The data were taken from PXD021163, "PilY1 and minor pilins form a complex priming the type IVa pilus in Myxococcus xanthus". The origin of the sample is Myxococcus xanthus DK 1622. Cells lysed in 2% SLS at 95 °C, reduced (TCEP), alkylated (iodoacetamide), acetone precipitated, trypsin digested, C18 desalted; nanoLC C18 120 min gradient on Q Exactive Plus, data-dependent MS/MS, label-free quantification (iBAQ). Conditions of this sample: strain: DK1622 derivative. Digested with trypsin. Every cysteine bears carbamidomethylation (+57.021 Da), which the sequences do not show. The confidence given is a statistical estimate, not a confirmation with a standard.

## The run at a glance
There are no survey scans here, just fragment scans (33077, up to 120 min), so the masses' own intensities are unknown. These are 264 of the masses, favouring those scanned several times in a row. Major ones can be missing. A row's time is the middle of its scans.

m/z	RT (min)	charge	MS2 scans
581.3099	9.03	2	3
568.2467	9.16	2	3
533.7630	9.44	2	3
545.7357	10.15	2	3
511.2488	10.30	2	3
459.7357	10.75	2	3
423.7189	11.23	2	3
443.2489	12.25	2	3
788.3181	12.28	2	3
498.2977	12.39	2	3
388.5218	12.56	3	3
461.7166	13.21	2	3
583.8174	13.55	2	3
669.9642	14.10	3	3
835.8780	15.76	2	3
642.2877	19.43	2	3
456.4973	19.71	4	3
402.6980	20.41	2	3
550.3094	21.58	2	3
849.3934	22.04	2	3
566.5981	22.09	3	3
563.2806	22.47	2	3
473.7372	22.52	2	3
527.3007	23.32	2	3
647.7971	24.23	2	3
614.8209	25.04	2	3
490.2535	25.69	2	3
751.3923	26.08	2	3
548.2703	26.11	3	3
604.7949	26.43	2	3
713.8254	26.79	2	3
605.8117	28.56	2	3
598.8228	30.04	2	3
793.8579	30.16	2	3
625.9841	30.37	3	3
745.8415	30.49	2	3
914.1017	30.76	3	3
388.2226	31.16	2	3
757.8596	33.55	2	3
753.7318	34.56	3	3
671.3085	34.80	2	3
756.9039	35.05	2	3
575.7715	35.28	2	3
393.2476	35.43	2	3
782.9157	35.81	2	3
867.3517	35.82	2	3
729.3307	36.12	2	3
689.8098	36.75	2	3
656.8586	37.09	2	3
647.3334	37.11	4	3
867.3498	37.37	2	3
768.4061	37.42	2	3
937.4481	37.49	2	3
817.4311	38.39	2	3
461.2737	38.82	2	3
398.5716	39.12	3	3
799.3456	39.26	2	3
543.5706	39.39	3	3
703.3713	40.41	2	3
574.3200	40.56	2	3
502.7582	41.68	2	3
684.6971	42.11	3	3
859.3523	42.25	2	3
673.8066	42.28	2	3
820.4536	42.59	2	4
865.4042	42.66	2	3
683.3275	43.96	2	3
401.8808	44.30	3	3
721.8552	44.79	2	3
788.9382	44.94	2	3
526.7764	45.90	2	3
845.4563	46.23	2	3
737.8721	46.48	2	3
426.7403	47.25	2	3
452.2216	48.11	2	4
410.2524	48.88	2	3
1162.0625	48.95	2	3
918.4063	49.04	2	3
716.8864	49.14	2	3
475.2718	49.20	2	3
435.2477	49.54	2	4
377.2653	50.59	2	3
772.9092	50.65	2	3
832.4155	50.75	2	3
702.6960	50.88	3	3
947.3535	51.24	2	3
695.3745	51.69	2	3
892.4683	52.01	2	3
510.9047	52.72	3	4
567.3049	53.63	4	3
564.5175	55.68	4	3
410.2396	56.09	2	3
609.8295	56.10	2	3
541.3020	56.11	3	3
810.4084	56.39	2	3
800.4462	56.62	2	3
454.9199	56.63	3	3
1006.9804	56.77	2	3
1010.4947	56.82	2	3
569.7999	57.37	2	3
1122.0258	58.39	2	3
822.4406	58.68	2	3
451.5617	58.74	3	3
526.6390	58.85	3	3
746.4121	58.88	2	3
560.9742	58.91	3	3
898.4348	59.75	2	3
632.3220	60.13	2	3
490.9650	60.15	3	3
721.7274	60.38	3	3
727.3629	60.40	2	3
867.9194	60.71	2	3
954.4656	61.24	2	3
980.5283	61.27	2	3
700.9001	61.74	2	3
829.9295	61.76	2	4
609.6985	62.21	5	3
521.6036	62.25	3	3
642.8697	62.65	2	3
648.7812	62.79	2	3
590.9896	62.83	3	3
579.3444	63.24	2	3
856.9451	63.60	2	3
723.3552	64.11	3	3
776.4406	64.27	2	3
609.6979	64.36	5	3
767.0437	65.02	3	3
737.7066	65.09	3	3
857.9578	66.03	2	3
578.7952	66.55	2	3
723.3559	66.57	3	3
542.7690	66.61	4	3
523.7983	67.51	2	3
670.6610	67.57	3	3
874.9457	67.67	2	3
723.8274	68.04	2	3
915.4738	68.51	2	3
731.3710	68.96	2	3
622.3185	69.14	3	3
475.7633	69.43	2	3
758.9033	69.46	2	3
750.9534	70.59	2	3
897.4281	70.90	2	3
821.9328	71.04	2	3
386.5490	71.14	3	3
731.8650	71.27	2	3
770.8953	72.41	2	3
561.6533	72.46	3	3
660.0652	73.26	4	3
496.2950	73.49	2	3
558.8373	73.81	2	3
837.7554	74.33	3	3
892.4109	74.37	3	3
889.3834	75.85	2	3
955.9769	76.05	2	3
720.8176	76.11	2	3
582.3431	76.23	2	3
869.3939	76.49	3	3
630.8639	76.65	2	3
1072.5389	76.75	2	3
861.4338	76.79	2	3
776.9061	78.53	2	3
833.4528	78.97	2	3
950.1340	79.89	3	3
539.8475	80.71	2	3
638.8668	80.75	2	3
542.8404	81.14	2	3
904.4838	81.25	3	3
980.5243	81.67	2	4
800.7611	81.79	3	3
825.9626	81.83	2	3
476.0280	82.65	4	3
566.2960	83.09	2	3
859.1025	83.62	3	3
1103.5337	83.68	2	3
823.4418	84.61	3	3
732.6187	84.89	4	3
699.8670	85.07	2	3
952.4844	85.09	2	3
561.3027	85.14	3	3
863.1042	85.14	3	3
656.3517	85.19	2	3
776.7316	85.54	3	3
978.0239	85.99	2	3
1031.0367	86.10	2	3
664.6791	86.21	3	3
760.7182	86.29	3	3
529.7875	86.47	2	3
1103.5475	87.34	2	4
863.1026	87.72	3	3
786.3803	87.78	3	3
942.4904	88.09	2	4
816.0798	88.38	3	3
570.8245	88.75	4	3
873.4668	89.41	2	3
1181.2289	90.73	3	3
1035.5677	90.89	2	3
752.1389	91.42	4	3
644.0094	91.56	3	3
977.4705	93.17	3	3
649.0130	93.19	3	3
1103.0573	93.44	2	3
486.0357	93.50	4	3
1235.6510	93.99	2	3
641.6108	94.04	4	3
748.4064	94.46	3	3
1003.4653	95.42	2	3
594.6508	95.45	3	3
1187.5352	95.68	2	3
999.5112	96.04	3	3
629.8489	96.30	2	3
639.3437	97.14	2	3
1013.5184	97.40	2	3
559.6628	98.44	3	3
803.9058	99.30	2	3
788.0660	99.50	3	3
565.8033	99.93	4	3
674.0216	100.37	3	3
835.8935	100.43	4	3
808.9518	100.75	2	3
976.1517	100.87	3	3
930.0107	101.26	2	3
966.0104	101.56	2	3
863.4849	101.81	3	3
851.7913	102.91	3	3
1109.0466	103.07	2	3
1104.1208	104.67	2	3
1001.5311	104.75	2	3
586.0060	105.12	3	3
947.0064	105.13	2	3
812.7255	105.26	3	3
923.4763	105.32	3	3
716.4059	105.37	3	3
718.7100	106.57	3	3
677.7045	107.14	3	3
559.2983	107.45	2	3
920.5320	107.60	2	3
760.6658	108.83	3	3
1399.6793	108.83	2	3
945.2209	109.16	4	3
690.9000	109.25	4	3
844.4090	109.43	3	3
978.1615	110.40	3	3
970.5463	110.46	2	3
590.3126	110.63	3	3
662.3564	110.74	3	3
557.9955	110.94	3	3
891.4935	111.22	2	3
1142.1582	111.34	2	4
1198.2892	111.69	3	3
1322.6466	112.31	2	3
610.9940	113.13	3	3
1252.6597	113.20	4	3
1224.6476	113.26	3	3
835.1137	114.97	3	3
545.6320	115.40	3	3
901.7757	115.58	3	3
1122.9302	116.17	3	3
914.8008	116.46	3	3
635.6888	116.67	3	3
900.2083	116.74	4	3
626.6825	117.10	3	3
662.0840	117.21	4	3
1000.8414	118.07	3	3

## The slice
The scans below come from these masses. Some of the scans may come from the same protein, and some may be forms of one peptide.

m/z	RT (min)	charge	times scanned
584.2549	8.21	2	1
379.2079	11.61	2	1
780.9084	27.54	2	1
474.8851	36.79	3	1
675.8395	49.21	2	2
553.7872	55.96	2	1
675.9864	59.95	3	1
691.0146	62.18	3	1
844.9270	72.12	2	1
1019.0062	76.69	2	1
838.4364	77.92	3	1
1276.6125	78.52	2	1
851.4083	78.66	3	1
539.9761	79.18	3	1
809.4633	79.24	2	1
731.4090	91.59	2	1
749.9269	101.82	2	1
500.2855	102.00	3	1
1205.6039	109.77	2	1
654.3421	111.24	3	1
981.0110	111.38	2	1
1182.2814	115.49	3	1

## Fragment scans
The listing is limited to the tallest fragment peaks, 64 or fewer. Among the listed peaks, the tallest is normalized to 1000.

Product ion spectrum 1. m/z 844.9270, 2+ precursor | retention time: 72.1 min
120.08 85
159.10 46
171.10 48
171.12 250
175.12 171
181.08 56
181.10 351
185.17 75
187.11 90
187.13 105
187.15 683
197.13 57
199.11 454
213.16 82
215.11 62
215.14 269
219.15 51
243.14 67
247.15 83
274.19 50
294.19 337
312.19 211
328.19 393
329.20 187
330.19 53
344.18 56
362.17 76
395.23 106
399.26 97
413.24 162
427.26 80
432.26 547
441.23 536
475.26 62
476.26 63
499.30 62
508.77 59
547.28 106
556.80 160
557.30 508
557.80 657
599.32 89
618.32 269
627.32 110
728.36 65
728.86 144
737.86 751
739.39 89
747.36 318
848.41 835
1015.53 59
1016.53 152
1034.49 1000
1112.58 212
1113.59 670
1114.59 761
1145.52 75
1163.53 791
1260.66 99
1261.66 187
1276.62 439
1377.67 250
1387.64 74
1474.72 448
Ions assigned: 312.19 b3, 344.18 internal TLE, 395.23 b4-H2O, 413.24 b4, 432.26 y4, 441.23 internal PTLE, 547.28 y5, 618.32 y6, 728.36 internal PTLEWT, 728.86 y13-H2O++, 737.86 y13++, 747.36 y7, 848.41 y8, 1034.49 y9, 1145.52 y10-H2O, 1163.53 y10, 1276.62 y11, 1377.67 y12, 1474.72 y13
Best candidate: TLPTLEWTEADGTVR (confident)
Source protein: Maleylacetoacetate isomerase (maiA, Q1CYQ1)
Looks chimeric with: VLDVFPPYQQPQVR, charge 2, m/z 843.45; its peaks: 328.19 b3, 427.26 b4, 499.30 y4, 1015.53 y8, 1112.58 y9

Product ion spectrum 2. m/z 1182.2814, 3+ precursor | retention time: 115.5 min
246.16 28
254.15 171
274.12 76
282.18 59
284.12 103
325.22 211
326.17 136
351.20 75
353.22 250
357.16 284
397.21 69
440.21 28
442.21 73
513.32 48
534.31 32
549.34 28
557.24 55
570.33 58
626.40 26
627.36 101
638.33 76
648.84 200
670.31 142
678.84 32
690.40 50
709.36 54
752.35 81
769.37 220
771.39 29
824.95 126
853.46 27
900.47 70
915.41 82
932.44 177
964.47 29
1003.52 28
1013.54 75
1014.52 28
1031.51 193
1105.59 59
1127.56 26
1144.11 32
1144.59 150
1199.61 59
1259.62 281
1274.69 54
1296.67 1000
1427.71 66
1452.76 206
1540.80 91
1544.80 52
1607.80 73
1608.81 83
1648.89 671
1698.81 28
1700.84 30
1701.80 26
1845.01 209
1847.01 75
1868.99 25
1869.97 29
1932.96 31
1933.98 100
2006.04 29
Ions assigned: 246.16 y2, 254.15 internal PVG, 274.12 internal LC, 282.18 internal PAL, 284.12 internal DPA, 326.17 b3, 353.22 internal VPVG, 357.16 internal CPV, 397.21 internal LDPA, 440.21 b4, 442.21 internal PALC, 513.32 y5, 549.34 internal PVPVGV, 557.24 internal PGELC, 570.33 y6, 627.36 y7, 638.33 internal PALCPV, 648.84 y13++, 670.31 b6, 752.35 b7-NH3, 769.37 b7, 824.95 y17++, 900.47 y9, 915.41 b8-NH3, 932.44 b8, 1003.52 a9, 1013.54 y10, 1031.51 b9, 1127.56 b10-NH3, 1144.59 b10, 1199.61 y12, 1259.62 b11, 1296.67 y13, 1427.71 b13, 1452.76 y15, 1540.80 b14, 1544.80 y30-NH3++, 1648.89 y17, 1700.84 b15, 1845.01 y19
Best candidate: PIDNTEVYVLDPALCPVPVGVPGELCLGGPGLAR (probable)

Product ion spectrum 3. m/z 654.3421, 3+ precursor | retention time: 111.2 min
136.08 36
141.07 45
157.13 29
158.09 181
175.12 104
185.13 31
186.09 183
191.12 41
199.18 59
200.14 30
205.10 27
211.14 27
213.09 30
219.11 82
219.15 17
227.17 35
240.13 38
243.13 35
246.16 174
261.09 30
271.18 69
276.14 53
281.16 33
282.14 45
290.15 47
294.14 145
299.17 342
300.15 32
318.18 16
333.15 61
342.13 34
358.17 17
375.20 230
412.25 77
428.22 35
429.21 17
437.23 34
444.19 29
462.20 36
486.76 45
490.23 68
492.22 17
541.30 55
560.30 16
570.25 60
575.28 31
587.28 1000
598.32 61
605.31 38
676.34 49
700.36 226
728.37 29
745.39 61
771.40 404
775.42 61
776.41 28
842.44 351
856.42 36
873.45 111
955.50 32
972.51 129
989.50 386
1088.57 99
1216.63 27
Ions assigned: 157.13 internal AL-CO, 158.09 a2, 175.12 y1, 185.13 internal AL, 186.09 b2, 191.12 internal FA-CO, 199.18 internal LL-CO, 205.10 internal GF, 211.14 internal LP, 213.09 internal PD, 219.11 internal FA, 227.17 internal LL, 243.13 internal LE, 246.16 y2, 271.18 a3, 276.14 internal FQ, 281.16 b3-H2O, 282.14 b3-NH3, 290.15 internal FAA, 294.14 y5++, 299.17 b3, 300.15 internal LEG, 318.18 internal VFA, 333.15 internal GFQ, 342.13 internal PDE, 358.17 y3-NH3, 375.20 y3, 412.25 b4, 462.20 internal EGFQ, 490.23 y4, 541.30 b5, 570.25 y5-NH3, 587.28 y5, 598.32 b6, 700.36 y6, 728.37 b7-NH3, 745.39 b7, 771.40 y7, 842.44 y8, 856.42 b8-NH3, 873.45 b8, 972.51 b9, 989.50 y9, 1088.57 y10, 1216.63 y11
Best candidate: NALLEGFQVFAALPDEAR (confident)
Source protein: Pentapeptide repeat protein (MXAN_5913, Q1CZX3)

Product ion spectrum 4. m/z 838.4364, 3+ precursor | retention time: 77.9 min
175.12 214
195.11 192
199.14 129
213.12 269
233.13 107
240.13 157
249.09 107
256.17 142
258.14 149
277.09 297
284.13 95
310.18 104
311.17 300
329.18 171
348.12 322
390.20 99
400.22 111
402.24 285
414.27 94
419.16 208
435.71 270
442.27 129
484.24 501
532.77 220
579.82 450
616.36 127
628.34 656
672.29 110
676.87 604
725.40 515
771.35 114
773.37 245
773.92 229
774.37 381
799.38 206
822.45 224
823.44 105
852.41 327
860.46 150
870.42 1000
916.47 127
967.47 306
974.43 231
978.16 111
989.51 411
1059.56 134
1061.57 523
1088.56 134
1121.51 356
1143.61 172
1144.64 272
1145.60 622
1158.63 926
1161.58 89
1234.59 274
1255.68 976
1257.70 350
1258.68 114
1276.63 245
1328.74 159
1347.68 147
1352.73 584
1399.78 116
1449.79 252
Ions assigned: 175.12 y1, 195.11 internal PP, 199.14 b2, 256.17 b3, 579.82 y11++, 628.34 y12++, 676.87 y13++, 725.40 y14++, 773.92 y15++, 799.38 b8, 822.45 y16++, 852.41 b9-H2O, 870.42 b9, 967.47 b10, 1061.57 y10, 1158.63 y11, 1161.58 b12, 1255.68 y12, 1352.73 y13, 1449.79 y14
Best candidate: VVGLDGEEAPPPPPPPAQGITAFTR (probable)
Source protein: Pentapeptide repeat protein (MXAN_5913, Q1CZX3)
Looks chimeric with: GLSAAMGVESPLFSGPR, charge 2, m/z 838.43; its peaks: 258.14 b3, 329.18 b4, 400.22 b5, 860.46 y8, 989.51 y9, 1145.60 y11, 1276.63 y12, 1347.68 y13

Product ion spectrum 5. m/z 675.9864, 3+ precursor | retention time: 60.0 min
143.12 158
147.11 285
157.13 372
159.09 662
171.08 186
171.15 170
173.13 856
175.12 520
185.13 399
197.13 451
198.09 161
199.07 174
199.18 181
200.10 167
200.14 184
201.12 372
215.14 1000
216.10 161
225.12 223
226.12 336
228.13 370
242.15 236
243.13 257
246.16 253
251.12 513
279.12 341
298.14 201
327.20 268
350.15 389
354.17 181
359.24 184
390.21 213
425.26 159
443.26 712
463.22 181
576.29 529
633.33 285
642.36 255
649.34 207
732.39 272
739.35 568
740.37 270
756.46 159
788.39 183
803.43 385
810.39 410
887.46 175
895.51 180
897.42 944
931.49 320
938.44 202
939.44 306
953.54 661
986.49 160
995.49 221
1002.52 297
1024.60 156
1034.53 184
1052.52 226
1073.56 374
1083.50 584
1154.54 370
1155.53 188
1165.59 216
Ions assigned: 159.09 imm W, 175.12 y1, 198.09 b2-H2O, 199.07 b2-NH3, 216.10 b2, 390.21 y3, 463.22 b9-H2O++, 576.29 y4, 739.35 y5, 810.39 y6, 897.42 y7, 1083.50 y8, 1154.54 y9
Best candidate: QSLNADDKAWSAYWNTR (confident)
Source protein: Maleylacetoacetate isomerase (maiA, Q1CYQ1)
Looks chimeric with: MFAAQAVLDTER, charge 2, m/z 676.34; its peaks: 279.12 b2, 350.15 b3, 732.39 y6, 803.43 y7, 931.49 y8, 1002.52 y9, 1073.56 y10

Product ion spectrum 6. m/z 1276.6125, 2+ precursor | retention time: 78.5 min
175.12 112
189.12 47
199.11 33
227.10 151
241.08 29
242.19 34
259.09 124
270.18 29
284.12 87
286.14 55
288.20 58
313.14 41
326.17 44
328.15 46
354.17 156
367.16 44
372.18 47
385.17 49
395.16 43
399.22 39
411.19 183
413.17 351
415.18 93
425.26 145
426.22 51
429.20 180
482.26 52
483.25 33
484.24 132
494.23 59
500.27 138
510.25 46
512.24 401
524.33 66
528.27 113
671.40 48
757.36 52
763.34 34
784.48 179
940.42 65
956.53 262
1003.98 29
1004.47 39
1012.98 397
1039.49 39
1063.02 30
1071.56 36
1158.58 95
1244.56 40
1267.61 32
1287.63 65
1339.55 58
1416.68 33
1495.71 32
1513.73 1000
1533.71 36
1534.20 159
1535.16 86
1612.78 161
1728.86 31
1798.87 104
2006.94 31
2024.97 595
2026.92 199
Ions assigned: 175.12 y1, 199.11 internal PE-CO, 227.10 internal PE, 241.08 b2-H2O, 259.09 b2, 270.18 internal LGV, 284.12 internal PEG, 286.14 internal GEV, 288.20 y2, 326.17 internal VPE, 354.17 b3-H2O, 372.18 b3, 399.22 internal ELGV, 411.19 b4-H2O, 413.17 internal PEGE, 415.18 internal EGEV, 425.26 y3, 429.20 b4, 500.27 a5, 510.25 b5-H2O, 512.24 internal PEGEV, 524.33 y4, 528.27 b5, 671.40 y5, 757.36 y13++, 784.48 y6, 940.42 b9, 956.53 y8, 1003.98 y18-H2O++, 1004.47 y18-NH3++, 1012.98 y18++, 1039.49 b10, 1071.56 y9, 1158.58 y10, 1267.61 prec-H2O++, 1287.63 y11, 1416.68 y12, 1495.71 y13-H2O, 1513.73 y13, 1798.87 y16, 2006.94 y18-H2O, 2024.97 y18
Best candidate: EELGVPEGEVPEESDGDLFVHLR (confident)
Source protein: Pentapeptide repeat protein (MXAN_5913, Q1CZX3)

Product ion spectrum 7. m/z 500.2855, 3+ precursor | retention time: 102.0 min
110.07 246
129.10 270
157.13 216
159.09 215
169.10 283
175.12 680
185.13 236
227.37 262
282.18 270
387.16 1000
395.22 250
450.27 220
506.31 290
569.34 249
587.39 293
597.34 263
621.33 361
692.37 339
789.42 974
Ions assigned: 157.13 internal AL-CO, 169.10 internal PA, 175.12 y1, 185.13 internal AL, 282.18 internal PAL, 395.22 y7++, 450.27 internal PAPAL, 506.31 y4, 569.34 a6, 597.34 b6, 621.33 y5, 692.37 y6, 789.42 y7
Best candidate: FPAPALLPADAFLR (probable)
Source protein: Maleylacetoacetate isomerase (maiA, Q1CYQ1)

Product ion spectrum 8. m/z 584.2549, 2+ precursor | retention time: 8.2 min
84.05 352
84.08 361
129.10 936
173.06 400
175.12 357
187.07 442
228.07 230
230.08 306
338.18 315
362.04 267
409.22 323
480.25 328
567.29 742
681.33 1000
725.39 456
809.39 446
Ions assigned: 84.05 imm E-H2O, 173.06 b2, 175.12 y1, 187.07 internal GE, 230.08 b3, 338.18 y2, 409.22 y3, 480.25 y4, 567.29 y5, 681.33 y6, 809.39 y7
Best candidate: DGGEQNSAAYR (confident)
Source protein: Maleylacetoacetate isomerase (maiA, Q1CYQ1)

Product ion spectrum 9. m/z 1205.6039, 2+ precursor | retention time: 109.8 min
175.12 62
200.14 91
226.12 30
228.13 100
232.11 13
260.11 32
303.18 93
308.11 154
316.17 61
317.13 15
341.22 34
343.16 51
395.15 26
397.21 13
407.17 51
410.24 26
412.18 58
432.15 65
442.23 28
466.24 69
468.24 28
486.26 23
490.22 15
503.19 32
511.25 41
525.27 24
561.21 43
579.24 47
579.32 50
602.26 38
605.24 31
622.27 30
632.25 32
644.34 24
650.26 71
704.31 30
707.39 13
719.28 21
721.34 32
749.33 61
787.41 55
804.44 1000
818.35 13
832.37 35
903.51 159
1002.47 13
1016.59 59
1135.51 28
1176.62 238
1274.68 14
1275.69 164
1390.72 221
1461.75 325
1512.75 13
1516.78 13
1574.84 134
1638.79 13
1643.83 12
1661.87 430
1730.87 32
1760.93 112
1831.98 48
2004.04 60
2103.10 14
Ions assigned: 175.12 y1, 226.12 internal PQ, 232.11 internal CV-CO, 260.11 internal CV, 303.18 y3, 308.11 b2, 317.13 internal CVG, 343.16 internal VGDA, 407.17 b3, 432.15 internal CVGD, 466.24 y4, 561.21 b5-H2O, 622.27 a6, 632.25 b6-H2O, 650.26 b6, 707.39 y6, 721.34 a7, 749.33 b7, 787.41 y7-NH3, 804.44 y7, 818.35 b8-H2O, 903.51 y8, 1002.47 b10-H2O, 1016.59 y9, 1135.51 b11, 1176.62 y10, 1275.69 y11, 1390.72 y12, 1461.75 y13, 1574.84 y14, 1661.87 y15, 1760.93 y16, 1831.98 y17, 2004.04 y19, 2103.10 y20
Best candidate: FCVGDAVSLADVCLVPQLYGAR (confident)
Source protein: Maleylacetoacetate isomerase (maiA, Q1CYQ1)

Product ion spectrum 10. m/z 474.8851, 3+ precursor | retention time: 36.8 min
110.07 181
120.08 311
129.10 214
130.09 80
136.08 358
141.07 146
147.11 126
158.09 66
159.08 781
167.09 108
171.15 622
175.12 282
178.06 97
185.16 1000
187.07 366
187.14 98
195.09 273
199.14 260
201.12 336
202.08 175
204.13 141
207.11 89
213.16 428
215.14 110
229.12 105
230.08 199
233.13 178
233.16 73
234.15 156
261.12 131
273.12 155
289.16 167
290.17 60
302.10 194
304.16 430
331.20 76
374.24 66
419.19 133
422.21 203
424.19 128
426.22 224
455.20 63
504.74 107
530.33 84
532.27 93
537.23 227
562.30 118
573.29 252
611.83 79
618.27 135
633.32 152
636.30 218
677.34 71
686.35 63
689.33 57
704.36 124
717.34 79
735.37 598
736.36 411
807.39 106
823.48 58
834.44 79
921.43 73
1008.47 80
Ions assigned: 110.07 imm H, 120.08 imm F, 136.08 imm Y, 158.09 y1-NH3, 159.08 a2, 175.12 y1, 187.07 b2, 273.12 internal SNA, 289.16 y3, 302.10 b3, 426.22 y4, 504.74 y9++, 573.29 y5, 807.39 y7, 921.43 y8, 1008.47 y9
Best candidate: DADLSNAYFHGGR (confident)
Source protein: Pentapeptide repeat protein (MXAN_5913, Q1CZX3)

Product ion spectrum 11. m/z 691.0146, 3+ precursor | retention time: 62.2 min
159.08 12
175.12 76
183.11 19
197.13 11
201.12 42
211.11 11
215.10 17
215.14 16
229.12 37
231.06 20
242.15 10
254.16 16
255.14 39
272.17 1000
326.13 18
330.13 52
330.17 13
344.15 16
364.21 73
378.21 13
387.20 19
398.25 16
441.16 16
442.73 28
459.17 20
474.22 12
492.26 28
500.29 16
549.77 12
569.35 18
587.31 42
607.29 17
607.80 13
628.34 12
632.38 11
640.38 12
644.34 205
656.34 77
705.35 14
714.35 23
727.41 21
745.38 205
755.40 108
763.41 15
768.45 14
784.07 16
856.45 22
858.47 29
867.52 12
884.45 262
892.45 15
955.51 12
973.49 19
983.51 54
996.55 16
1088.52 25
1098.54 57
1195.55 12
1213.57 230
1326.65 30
Ions assigned: 159.08 internal TG, 175.12 y1, 183.11 internal SI-H2O, 197.13 internal LT-H2O, 201.12 internal SI, 211.11 internal EV-H2O, 215.10 internal VD, 215.14 internal LT, 229.12 internal EV, 231.06 internal DD, 242.15 b3, 254.16 y2-H2O, 255.14 y2-NH3, 272.17 y2, 326.13 internal EVD-H2O, 330.13 internal VDD, 330.17 internal DLT, 344.15 internal EVD, 378.21 b7++, 387.20 y3, 398.25 b4, 442.73 b8++, 459.17 internal EVDD, 492.26 b9++, 500.29 y4, 549.77 b10++, 587.31 y5, 607.29 b11++, 628.34 a6, 644.34 y6, 656.34 b6, 705.35 b13-H2O++, 714.35 b13++, 727.41 a7, 745.38 y7, 755.40 b7, 856.45 a8, 858.47 y8, 884.45 b8, 973.49 y9, 983.51 b9, 1088.52 y10, 1098.54 b10, 1195.55 b11-H2O, 1213.57 b11, 1326.65 b12
Best candidate: GALREEVEVDDLTGSIDPR (confident)
Source protein: Pentapeptide repeat protein (MXAN_5913, Q1CZX3)

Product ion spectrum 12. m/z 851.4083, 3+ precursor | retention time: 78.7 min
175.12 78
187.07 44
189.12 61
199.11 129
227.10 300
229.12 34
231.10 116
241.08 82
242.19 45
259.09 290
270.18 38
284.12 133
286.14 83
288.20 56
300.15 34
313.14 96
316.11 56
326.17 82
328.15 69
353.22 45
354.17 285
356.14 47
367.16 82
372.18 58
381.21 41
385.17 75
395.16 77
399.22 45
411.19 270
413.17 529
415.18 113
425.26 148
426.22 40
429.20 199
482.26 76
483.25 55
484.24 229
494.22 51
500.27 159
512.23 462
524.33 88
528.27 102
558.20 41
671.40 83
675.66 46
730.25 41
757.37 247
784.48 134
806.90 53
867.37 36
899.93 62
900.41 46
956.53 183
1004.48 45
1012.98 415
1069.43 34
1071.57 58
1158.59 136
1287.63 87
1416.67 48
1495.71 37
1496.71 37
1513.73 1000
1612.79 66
The same neutral mass as scan 6, at another charge and at about the same time. Shared peaks include that scan's y8, y9, y10, y11, y12, y13, y13++ and y18++.
Ions assigned: 175.12 y1, 187.07 internal EG, 199.11 internal PE-CO, 227.10 internal PE, 229.12 internal EV, 231.10 a2, 241.08 b2-H2O, 259.09 b2, 270.18 internal LGV, 284.12 internal PEG, 286.14 internal GEV, 288.20 y2, 300.15 internal ELG, 316.11 internal EGE, 326.17 internal VPE, 354.17 b3-H2O, 356.14 internal PEE, 372.18 b3, 399.22 internal ELGV, 411.19 b4-H2O, 413.17 internal PEGE, 415.18 internal EGEV, 425.26 y3, 429.20 b4, 500.27 a5, 512.23 internal PEGEV, 524.33 y4, 528.27 b5, 558.20 internal PEESD, 671.40 y5, 757.37 y13++, 784.48 y6, 806.90 y14++, 899.93 y16++, 956.53 y8, 1004.48 y18-NH3++, 1012.98 y18++, 1071.57 y9, 1158.59 y10, 1287.63 y11, 1416.67 y12, 1495.71 y13-H2O, 1496.71 y13-H2O iso1, 1513.73 y13, 1612.79 y14
Best candidate: EELGVPEGEVPEESDGDLFVHLR (confident)
Source protein: Pentapeptide repeat protein (MXAN_5913, Q1CZX3)

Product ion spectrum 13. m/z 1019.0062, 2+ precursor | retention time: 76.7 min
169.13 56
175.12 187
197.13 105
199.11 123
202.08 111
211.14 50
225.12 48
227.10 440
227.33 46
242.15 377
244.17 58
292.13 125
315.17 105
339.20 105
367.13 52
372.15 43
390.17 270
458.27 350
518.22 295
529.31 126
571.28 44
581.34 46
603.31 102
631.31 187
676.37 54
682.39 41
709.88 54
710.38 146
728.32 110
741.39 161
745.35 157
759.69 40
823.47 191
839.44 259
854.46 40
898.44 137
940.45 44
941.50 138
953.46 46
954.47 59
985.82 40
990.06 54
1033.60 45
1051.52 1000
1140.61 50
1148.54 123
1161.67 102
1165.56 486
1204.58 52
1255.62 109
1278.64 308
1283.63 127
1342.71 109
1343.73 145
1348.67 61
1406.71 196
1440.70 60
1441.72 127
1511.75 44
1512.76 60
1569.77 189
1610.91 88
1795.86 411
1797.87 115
Ions assigned: 175.12 y1, 199.11 internal PE-CO, 225.12 b2-NH3, 227.10 internal PE, 242.15 b2, 292.13 internal YQ, 339.20 b3, 390.17 internal PEY, 458.27 y4, 518.22 internal QPEY, 529.31 y5, 603.31 a5, 631.31 b5, 676.37 y6, 745.35 internal PEYQLN, 839.44 y7, 898.44 y15++, 953.46 y16-H2O++, 954.47 y8, 1051.52 y9, 1148.54 y10-NH3, 1165.56 y10, 1278.64 y11, 1406.71 y12, 1569.77 y13, 1795.86 y15
Best candidate: LQPEYQLNPDYFAPSVR (confident)
Source protein: PEGA domain-containing protein (MXAN_7196, Q1CWB4)

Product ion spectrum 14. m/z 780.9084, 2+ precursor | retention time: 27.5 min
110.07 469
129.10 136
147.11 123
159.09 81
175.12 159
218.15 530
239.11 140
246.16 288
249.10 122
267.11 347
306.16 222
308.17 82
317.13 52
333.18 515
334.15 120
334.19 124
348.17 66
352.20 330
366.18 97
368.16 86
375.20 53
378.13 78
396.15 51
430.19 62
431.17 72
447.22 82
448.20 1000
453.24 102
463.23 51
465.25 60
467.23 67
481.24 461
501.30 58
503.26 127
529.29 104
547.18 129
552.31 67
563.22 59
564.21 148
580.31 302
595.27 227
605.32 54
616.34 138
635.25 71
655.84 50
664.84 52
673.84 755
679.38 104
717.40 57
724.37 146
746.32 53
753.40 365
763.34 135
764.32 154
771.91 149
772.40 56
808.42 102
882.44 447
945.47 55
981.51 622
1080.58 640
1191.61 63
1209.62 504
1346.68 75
Ions assigned: 110.07 imm H, 175.12 y1, 239.11 internal TH, 246.16 y2, 249.10 internal HE-H2O, 267.11 internal HE, 334.19 b3-H2O, 348.17 internal HEV-H2O, 352.20 b3, 366.18 internal HEV, 368.16 internal THE, 375.20 y3, 453.24 a4, 463.23 b4-H2O, 465.25 internal HEVV, 467.23 internal THEV, 481.24 b4, 503.26 y4, 552.31 a5, 580.31 b5, 605.32 y10++, 616.34 y5, 664.84 y11-H2O++, 673.84 y11++, 679.38 b6, 724.37 y12++, 753.40 y6, 771.91 prec-H2O++, 772.40 prec-NH3++, 808.42 b7, 882.44 y7, 945.47 b8, 981.51 y8, 1080.58 y9, 1191.61 y10-H2O, 1209.62 y10, 1346.68 y11
Best candidate: LTHEVVEHLQEAR (confident)
Source protein: Pentapeptide repeat protein (MXAN_5913, Q1CZX3)

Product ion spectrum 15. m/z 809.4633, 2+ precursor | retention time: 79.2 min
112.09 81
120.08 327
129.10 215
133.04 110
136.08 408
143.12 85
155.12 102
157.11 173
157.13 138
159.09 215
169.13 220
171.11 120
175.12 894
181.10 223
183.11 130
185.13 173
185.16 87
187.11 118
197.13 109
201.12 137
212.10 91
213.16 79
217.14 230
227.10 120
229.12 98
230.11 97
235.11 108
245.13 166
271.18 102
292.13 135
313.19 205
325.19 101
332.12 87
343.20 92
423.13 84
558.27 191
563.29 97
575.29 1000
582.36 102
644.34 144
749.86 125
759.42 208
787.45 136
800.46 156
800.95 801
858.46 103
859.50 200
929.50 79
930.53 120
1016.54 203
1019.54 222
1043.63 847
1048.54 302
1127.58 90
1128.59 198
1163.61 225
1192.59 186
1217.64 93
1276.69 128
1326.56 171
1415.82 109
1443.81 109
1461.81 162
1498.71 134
Ions assigned: 112.09 imm R-NH3, 120.08 imm F, 136.08 imm Y, 157.11 y1-H2O, 157.13 internal LA-CO, 175.12 y1, 185.13 internal LA, 201.12 internal DL-CO, 229.12 internal DL, 271.18 y2-NH3, 558.27 b5-NH3, 575.29 b5, 582.36 y5-NH3, 759.42 b7, 800.46 prec-H2O++, 800.95 prec-NH3++, 859.50 y7, 930.53 y8, 1019.54 b9, 1043.63 y9, 1217.64 b11, 1443.81 b13, 1461.81 y13
Best candidate: RFGVDLAPYPTLLR (confident)
Source protein: Maleylacetoacetate isomerase (maiA, Q1CYQ1)

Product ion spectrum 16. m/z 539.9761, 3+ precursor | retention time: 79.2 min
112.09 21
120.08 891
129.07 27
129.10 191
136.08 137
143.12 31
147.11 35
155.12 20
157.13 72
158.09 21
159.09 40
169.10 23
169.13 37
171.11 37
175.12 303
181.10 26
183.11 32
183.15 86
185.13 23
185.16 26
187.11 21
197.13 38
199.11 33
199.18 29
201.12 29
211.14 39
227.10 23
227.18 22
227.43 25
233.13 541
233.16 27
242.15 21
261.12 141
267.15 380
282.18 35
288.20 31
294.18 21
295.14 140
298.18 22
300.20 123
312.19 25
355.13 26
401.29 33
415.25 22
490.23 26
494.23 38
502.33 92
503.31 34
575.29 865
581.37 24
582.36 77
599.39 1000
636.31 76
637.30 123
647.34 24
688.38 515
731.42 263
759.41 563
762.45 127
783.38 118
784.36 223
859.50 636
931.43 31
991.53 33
Same neutral mass as scan 15, at another charge and at about the same time. The peaks in common include scan 15's b5, b7, y1 and y7.
Ions assigned: 112.09 imm R-NH3, 120.08 imm F, 136.08 imm Y, 157.13 internal LA-CO, 158.09 y1-NH3, 169.10 internal AP, 171.11 internal PT-CO, 175.12 y1, 181.10 internal PT-H2O, 185.13 internal LA, 199.11 internal PT, 199.18 internal LL-CO, 227.18 internal LL, 233.13 internal PY-CO, 261.12 internal PY, 282.18 internal LAP, 288.20 y2, 294.18 internal PTL-H2O, 300.20 y5++, 312.19 internal PTL, 401.29 y3, 502.33 y4, 575.29 b5, 581.37 y5-H2O, 582.36 y5-NH3, 599.39 y5, 688.38 b6, 731.42 a7, 759.41 b7, 762.45 y6, 859.50 y7
Best candidate: RFGVDLAPYPTLLR (confident)
Source protein: Maleylacetoacetate isomerase (maiA, Q1CYQ1)

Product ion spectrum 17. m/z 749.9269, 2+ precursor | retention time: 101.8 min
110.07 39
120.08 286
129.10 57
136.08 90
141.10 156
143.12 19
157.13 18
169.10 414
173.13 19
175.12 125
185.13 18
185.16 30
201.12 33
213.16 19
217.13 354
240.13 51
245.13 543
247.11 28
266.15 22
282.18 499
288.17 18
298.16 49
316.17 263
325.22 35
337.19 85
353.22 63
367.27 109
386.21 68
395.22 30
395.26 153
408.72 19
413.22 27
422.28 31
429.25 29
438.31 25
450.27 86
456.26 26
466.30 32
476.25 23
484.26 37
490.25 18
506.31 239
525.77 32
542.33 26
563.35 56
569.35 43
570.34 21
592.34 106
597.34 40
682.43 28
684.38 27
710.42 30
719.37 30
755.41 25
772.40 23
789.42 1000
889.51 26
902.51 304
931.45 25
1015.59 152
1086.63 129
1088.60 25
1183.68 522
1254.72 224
Same neutral mass as scan 7, at another charge and at about the same time. The peaks in common include scan 7's b6, y1, y4, y7 and y7++.
Ions assigned: 120.08 imm F, 141.10 internal PA-CO, 157.13 internal AL-CO, 169.10 internal PA, 175.12 y1, 185.13 internal AL, 217.13 a2, 240.13 internal APA, 245.13 b2, 266.15 internal PAP, 282.18 internal PAL, 288.17 a3, 298.16 b3-H2O, 316.17 b3, 337.19 internal PAPA, 353.22 internal APAL, 386.21 y7-H2O++, 395.22 y7++, 395.26 internal PALL, 413.22 b4, 450.27 internal PAPAL, 456.26 a5, 484.26 b5, 506.31 y4, 563.35 internal PAPALL, 569.35 a6, 592.34 y11++, 597.34 b6, 682.43 a7, 710.42 b7, 772.40 y7-NH3, 789.42 y7, 902.51 y8, 1015.59 y9, 1086.63 y10, 1183.68 y11, 1254.72 y12
Best candidate: FPAPALLPADAFLR (confident)
Source protein: Maleylacetoacetate isomerase (maiA, Q1CYQ1)

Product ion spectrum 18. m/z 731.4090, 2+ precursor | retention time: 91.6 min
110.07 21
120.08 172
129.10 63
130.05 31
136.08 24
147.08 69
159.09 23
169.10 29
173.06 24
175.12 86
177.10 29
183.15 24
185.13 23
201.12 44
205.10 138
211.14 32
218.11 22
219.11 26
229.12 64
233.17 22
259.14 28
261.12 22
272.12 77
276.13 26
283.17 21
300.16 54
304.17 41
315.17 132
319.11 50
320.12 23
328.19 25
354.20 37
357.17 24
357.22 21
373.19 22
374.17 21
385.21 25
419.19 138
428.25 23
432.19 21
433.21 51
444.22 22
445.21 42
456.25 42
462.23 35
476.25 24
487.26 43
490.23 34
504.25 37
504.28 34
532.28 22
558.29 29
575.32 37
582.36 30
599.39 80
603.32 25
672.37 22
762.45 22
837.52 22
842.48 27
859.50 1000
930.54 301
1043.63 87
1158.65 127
Against scan 16, this peptide measures about 156.10 Da lighter. Shared peaks include scan 16's y1, y5, y6 and y7. Moved by the same mass: that scan's b5 to 419.19 (b4 here), b6 to 532.28 (b5 here), b7 to 603.32 (b6 here).
Ions assigned: 120.08 imm F, 136.08 imm Y, 169.10 internal AP, 175.12 y1, 177.10 a2, 185.13 internal LA, 201.12 internal DL-CO, 205.10 b2, 229.12 internal DL, 261.12 internal PY, 272.12 internal GVD, 300.16 internal DLA, 304.17 b3, 328.19 internal VDL, 385.21 internal GVDL, 419.19 b4, 504.28 a5, 532.28 b5, 575.32 a6, 582.36 y5-NH3, 599.39 y5, 603.32 b6, 762.45 y6, 842.48 y7-NH3, 859.50 y7, 930.54 y8, 1043.63 y9, 1158.65 y10
Best candidate: FGVDLAPYPTLLR (confident)
Source protein: Maleylacetoacetate isomerase (maiA, Q1CYQ1)

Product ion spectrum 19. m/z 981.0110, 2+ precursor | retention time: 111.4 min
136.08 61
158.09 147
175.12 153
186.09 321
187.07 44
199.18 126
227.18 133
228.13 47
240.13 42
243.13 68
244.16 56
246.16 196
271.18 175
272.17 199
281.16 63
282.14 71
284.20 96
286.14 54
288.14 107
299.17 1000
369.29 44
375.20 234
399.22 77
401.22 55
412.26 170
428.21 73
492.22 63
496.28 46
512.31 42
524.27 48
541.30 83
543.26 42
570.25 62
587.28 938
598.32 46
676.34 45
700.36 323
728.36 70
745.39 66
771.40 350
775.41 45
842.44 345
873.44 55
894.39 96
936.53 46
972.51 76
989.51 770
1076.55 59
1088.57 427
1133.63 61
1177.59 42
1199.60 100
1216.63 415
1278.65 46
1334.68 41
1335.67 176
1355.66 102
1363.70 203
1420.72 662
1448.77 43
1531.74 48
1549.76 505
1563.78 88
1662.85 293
Same neutral mass as scan 3, at another charge and at about the same time. Shared peaks include that scan's y3, y5, y6, y7, y8, y9, y10 and y11.
Ions assigned: 158.09 a2, 175.12 y1, 186.09 b2, 187.07 internal EG, 199.18 internal LL-CO, 227.18 internal LL, 228.13 internal QV, 243.13 internal LE, 246.16 y2, 271.18 a3, 281.16 b3-H2O, 282.14 b3-NH3, 299.17 b3, 375.20 y3, 412.26 b4, 524.27 b5-NH3, 541.30 b5, 570.25 y5-NH3, 587.28 y5, 598.32 b6, 700.36 y6, 728.36 b7-NH3, 745.39 b7, 771.40 y7, 842.44 y8, 873.44 b8, 972.51 b9, 989.51 y9, 1088.57 y10, 1199.60 y11-NH3, 1216.63 y11, 1363.70 y12, 1420.72 y13, 1549.76 y14, 1662.85 y15
Best candidate: NALLEGFQVFAALPDEAR (confident)
Source protein: Pentapeptide repeat protein (MXAN_5913, Q1CZX3)

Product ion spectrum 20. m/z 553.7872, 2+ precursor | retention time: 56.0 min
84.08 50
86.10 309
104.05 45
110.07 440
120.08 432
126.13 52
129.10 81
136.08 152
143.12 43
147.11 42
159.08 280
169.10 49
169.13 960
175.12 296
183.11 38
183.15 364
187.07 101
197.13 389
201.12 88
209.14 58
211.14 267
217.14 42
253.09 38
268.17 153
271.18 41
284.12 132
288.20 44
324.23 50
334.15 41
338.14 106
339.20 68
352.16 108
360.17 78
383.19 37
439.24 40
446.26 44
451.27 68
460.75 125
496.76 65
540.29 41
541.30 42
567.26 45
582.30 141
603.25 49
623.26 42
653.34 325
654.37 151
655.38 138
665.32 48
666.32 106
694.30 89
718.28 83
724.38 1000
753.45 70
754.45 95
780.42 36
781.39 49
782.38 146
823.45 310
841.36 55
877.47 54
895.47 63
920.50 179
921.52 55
Ions assigned: 86.10 imm L/I, 104.05 imm M, 136.08 imm Y, 159.08 a2, 175.12 y1, 187.07 b2, 268.17 internal APV, 271.18 y2-NH3, 284.12 b3, 288.20 y2, 339.20 internal APVA, 383.19 b4, 451.27 y3, 460.75 y8++, 582.30 y4, 653.34 y5, 724.38 y6, 823.45 y7, 920.50 y8
Best candidate: DAPVAAMYLR (confident)
Source protein: Pentapeptide repeat protein (MXAN_5913, Q1CZX3)

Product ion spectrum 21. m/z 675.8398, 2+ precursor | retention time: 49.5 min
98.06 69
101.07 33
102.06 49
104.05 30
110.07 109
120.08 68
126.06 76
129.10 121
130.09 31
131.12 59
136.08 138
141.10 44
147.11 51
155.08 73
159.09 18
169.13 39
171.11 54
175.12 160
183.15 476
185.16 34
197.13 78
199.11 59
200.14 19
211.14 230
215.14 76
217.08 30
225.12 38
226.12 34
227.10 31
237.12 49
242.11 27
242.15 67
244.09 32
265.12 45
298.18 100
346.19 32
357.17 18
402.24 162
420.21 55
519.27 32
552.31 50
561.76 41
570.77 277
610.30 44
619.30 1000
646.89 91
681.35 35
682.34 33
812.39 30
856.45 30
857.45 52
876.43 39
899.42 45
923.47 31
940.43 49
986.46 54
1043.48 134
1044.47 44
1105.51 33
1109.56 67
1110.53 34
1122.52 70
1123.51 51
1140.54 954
Ions assigned: 102.06 imm E, 104.05 imm M, 136.08 imm Y, 155.08 internal PG, 175.12 y1, 183.15 a2, 197.13 internal TL-H2O, 211.14 b2, 215.14 internal TL, 242.11 internal PGS, 552.31 y4, 561.76 y10-H2O++, 570.77 y10++, 610.30 y11-H2O++, 619.30 y11++, 681.35 y5, 812.39 y6, 899.42 y7, 986.46 y8, 1043.48 y9, 1122.52 y10-H2O, 1123.51 y10-NH3, 1140.54 y10
Best candidate: LPPGSSMETLYR (confident)
Source protein: Pentapeptide repeat protein (MXAN_5913, Q1CZX3)

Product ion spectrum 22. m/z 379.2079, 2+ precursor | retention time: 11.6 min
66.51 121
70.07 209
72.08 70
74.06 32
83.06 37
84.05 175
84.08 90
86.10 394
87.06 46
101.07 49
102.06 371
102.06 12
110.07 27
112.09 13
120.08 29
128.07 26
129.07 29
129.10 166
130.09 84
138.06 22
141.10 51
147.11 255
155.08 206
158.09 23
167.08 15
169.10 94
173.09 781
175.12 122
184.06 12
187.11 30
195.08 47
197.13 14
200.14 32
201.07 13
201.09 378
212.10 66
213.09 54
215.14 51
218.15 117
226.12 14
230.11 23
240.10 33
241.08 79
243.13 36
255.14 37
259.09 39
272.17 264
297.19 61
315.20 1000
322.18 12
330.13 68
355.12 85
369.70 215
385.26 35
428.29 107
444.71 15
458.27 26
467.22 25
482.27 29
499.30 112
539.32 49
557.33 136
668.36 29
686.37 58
Ions assigned: 70.07 imm P, 84.05 imm E-H2O, 84.08 imm K-NH3, 86.10 imm L/I, 102.06 imm E, 129.10 y1-H2O, 130.09 y1-NH3, 141.10 internal PA-CO, 147.11 y1, 169.10 internal PA, 173.09 a2, 200.14 y2-H2O, 201.09 b2, 215.14 internal EI-CO, 218.15 y2, 241.08 internal EE-H2O, 243.13 internal EI, 259.09 internal EE, 297.19 y3-H2O, 315.20 y3, 330.13 b3, 428.29 y4, 539.32 y5-H2O, 557.33 y5, 668.36 y6-H2O, 686.37 y6
Best candidate: AEEIPAK (likely); alternatively AEELPAK (unlikely)
The sequence fits with Ile and with Leu.
Source protein: Pentapeptide repeat protein (MXAN_5913, Q1CZX3)

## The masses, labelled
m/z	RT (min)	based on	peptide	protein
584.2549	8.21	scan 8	DGGEQNSAAYR	maiA
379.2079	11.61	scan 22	AEEIPAK (I or L uncertain)	Pentapeptide repeat protein (Q1CZX3)
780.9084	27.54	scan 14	LTHEVVEHLQEAR	Pentapeptide repeat protein (Q1CZX3)
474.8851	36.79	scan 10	DADLSNAYFHGGR	Pentapeptide repeat protein (Q1CZX3)
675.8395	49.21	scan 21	LPPGSSMETLYR	Pentapeptide repeat protein (Q1CZX3)
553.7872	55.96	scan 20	DAPVAAMYLR	Pentapeptide repeat protein (Q1CZX3)
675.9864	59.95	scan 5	QSLNADDKAWSAYWNTR	maiA
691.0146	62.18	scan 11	GALREEVEVDDLTGSIDPR	Pentapeptide repeat protein (Q1CZX3)
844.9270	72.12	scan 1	TLPTLEWTEADGTVR	maiA
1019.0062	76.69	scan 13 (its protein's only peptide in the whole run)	LQPEYQLNPDYFAPSVR	PEGA domain-containing protein (Q1CWB4) (rests on one peptide)
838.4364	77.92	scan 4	VVGLDGEEAPPPPPPPAQGITAFTR	Pentapeptide repeat protein (Q1CZX3)
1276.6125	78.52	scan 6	EELGVPEGEVPEESDGDLFVHLR	Pentapeptide repeat protein (Q1CZX3)
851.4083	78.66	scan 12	EELGVPEGEVPEESDGDLFVHLR	Pentapeptide repeat protein (Q1CZX3)
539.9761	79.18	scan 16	RFGVDLAPYPTLLR	maiA
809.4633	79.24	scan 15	RFGVDLAPYPTLLR	maiA
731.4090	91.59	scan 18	FGVDLAPYPTLLR	maiA
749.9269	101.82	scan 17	FPAPALLPADAFLR	maiA
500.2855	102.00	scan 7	FPAPALLPADAFLR	maiA
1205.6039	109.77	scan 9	FCVGDAVSLADVCLVPQLYGAR	maiA
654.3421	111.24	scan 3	NALLEGFQVFAALPDEAR	Pentapeptide repeat protein (Q1CZX3)
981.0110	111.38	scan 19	NALLEGFQVFAALPDEAR	Pentapeptide repeat protein (Q1CZX3)
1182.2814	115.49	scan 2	PIDNTEVYVLDPALCPVPVGVPGELCLGGPGLAR	-

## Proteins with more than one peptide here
- Scans 1, 5, 7, 8, 9, 15, 16, 17 and 18: 7 peptides of Maleylacetoacetate isomerase (maiA, Q1CYQ1). These scans cover residues 39-49, 56-70, 86-99, 127-143 and 159-194 of its 219 residues.
- Scans 3, 4, 6, 10, 11, 12, 14, 19, 20, 21 and 22: 9 peptides of Pentapeptide repeat protein (MXAN_5913, Q1CZX3). These scans cover residues 82-94, 139-163, 228-239, 271-280, 298-316, 326-338, 384-401, 451-457 and 464-486 of its 502 residues.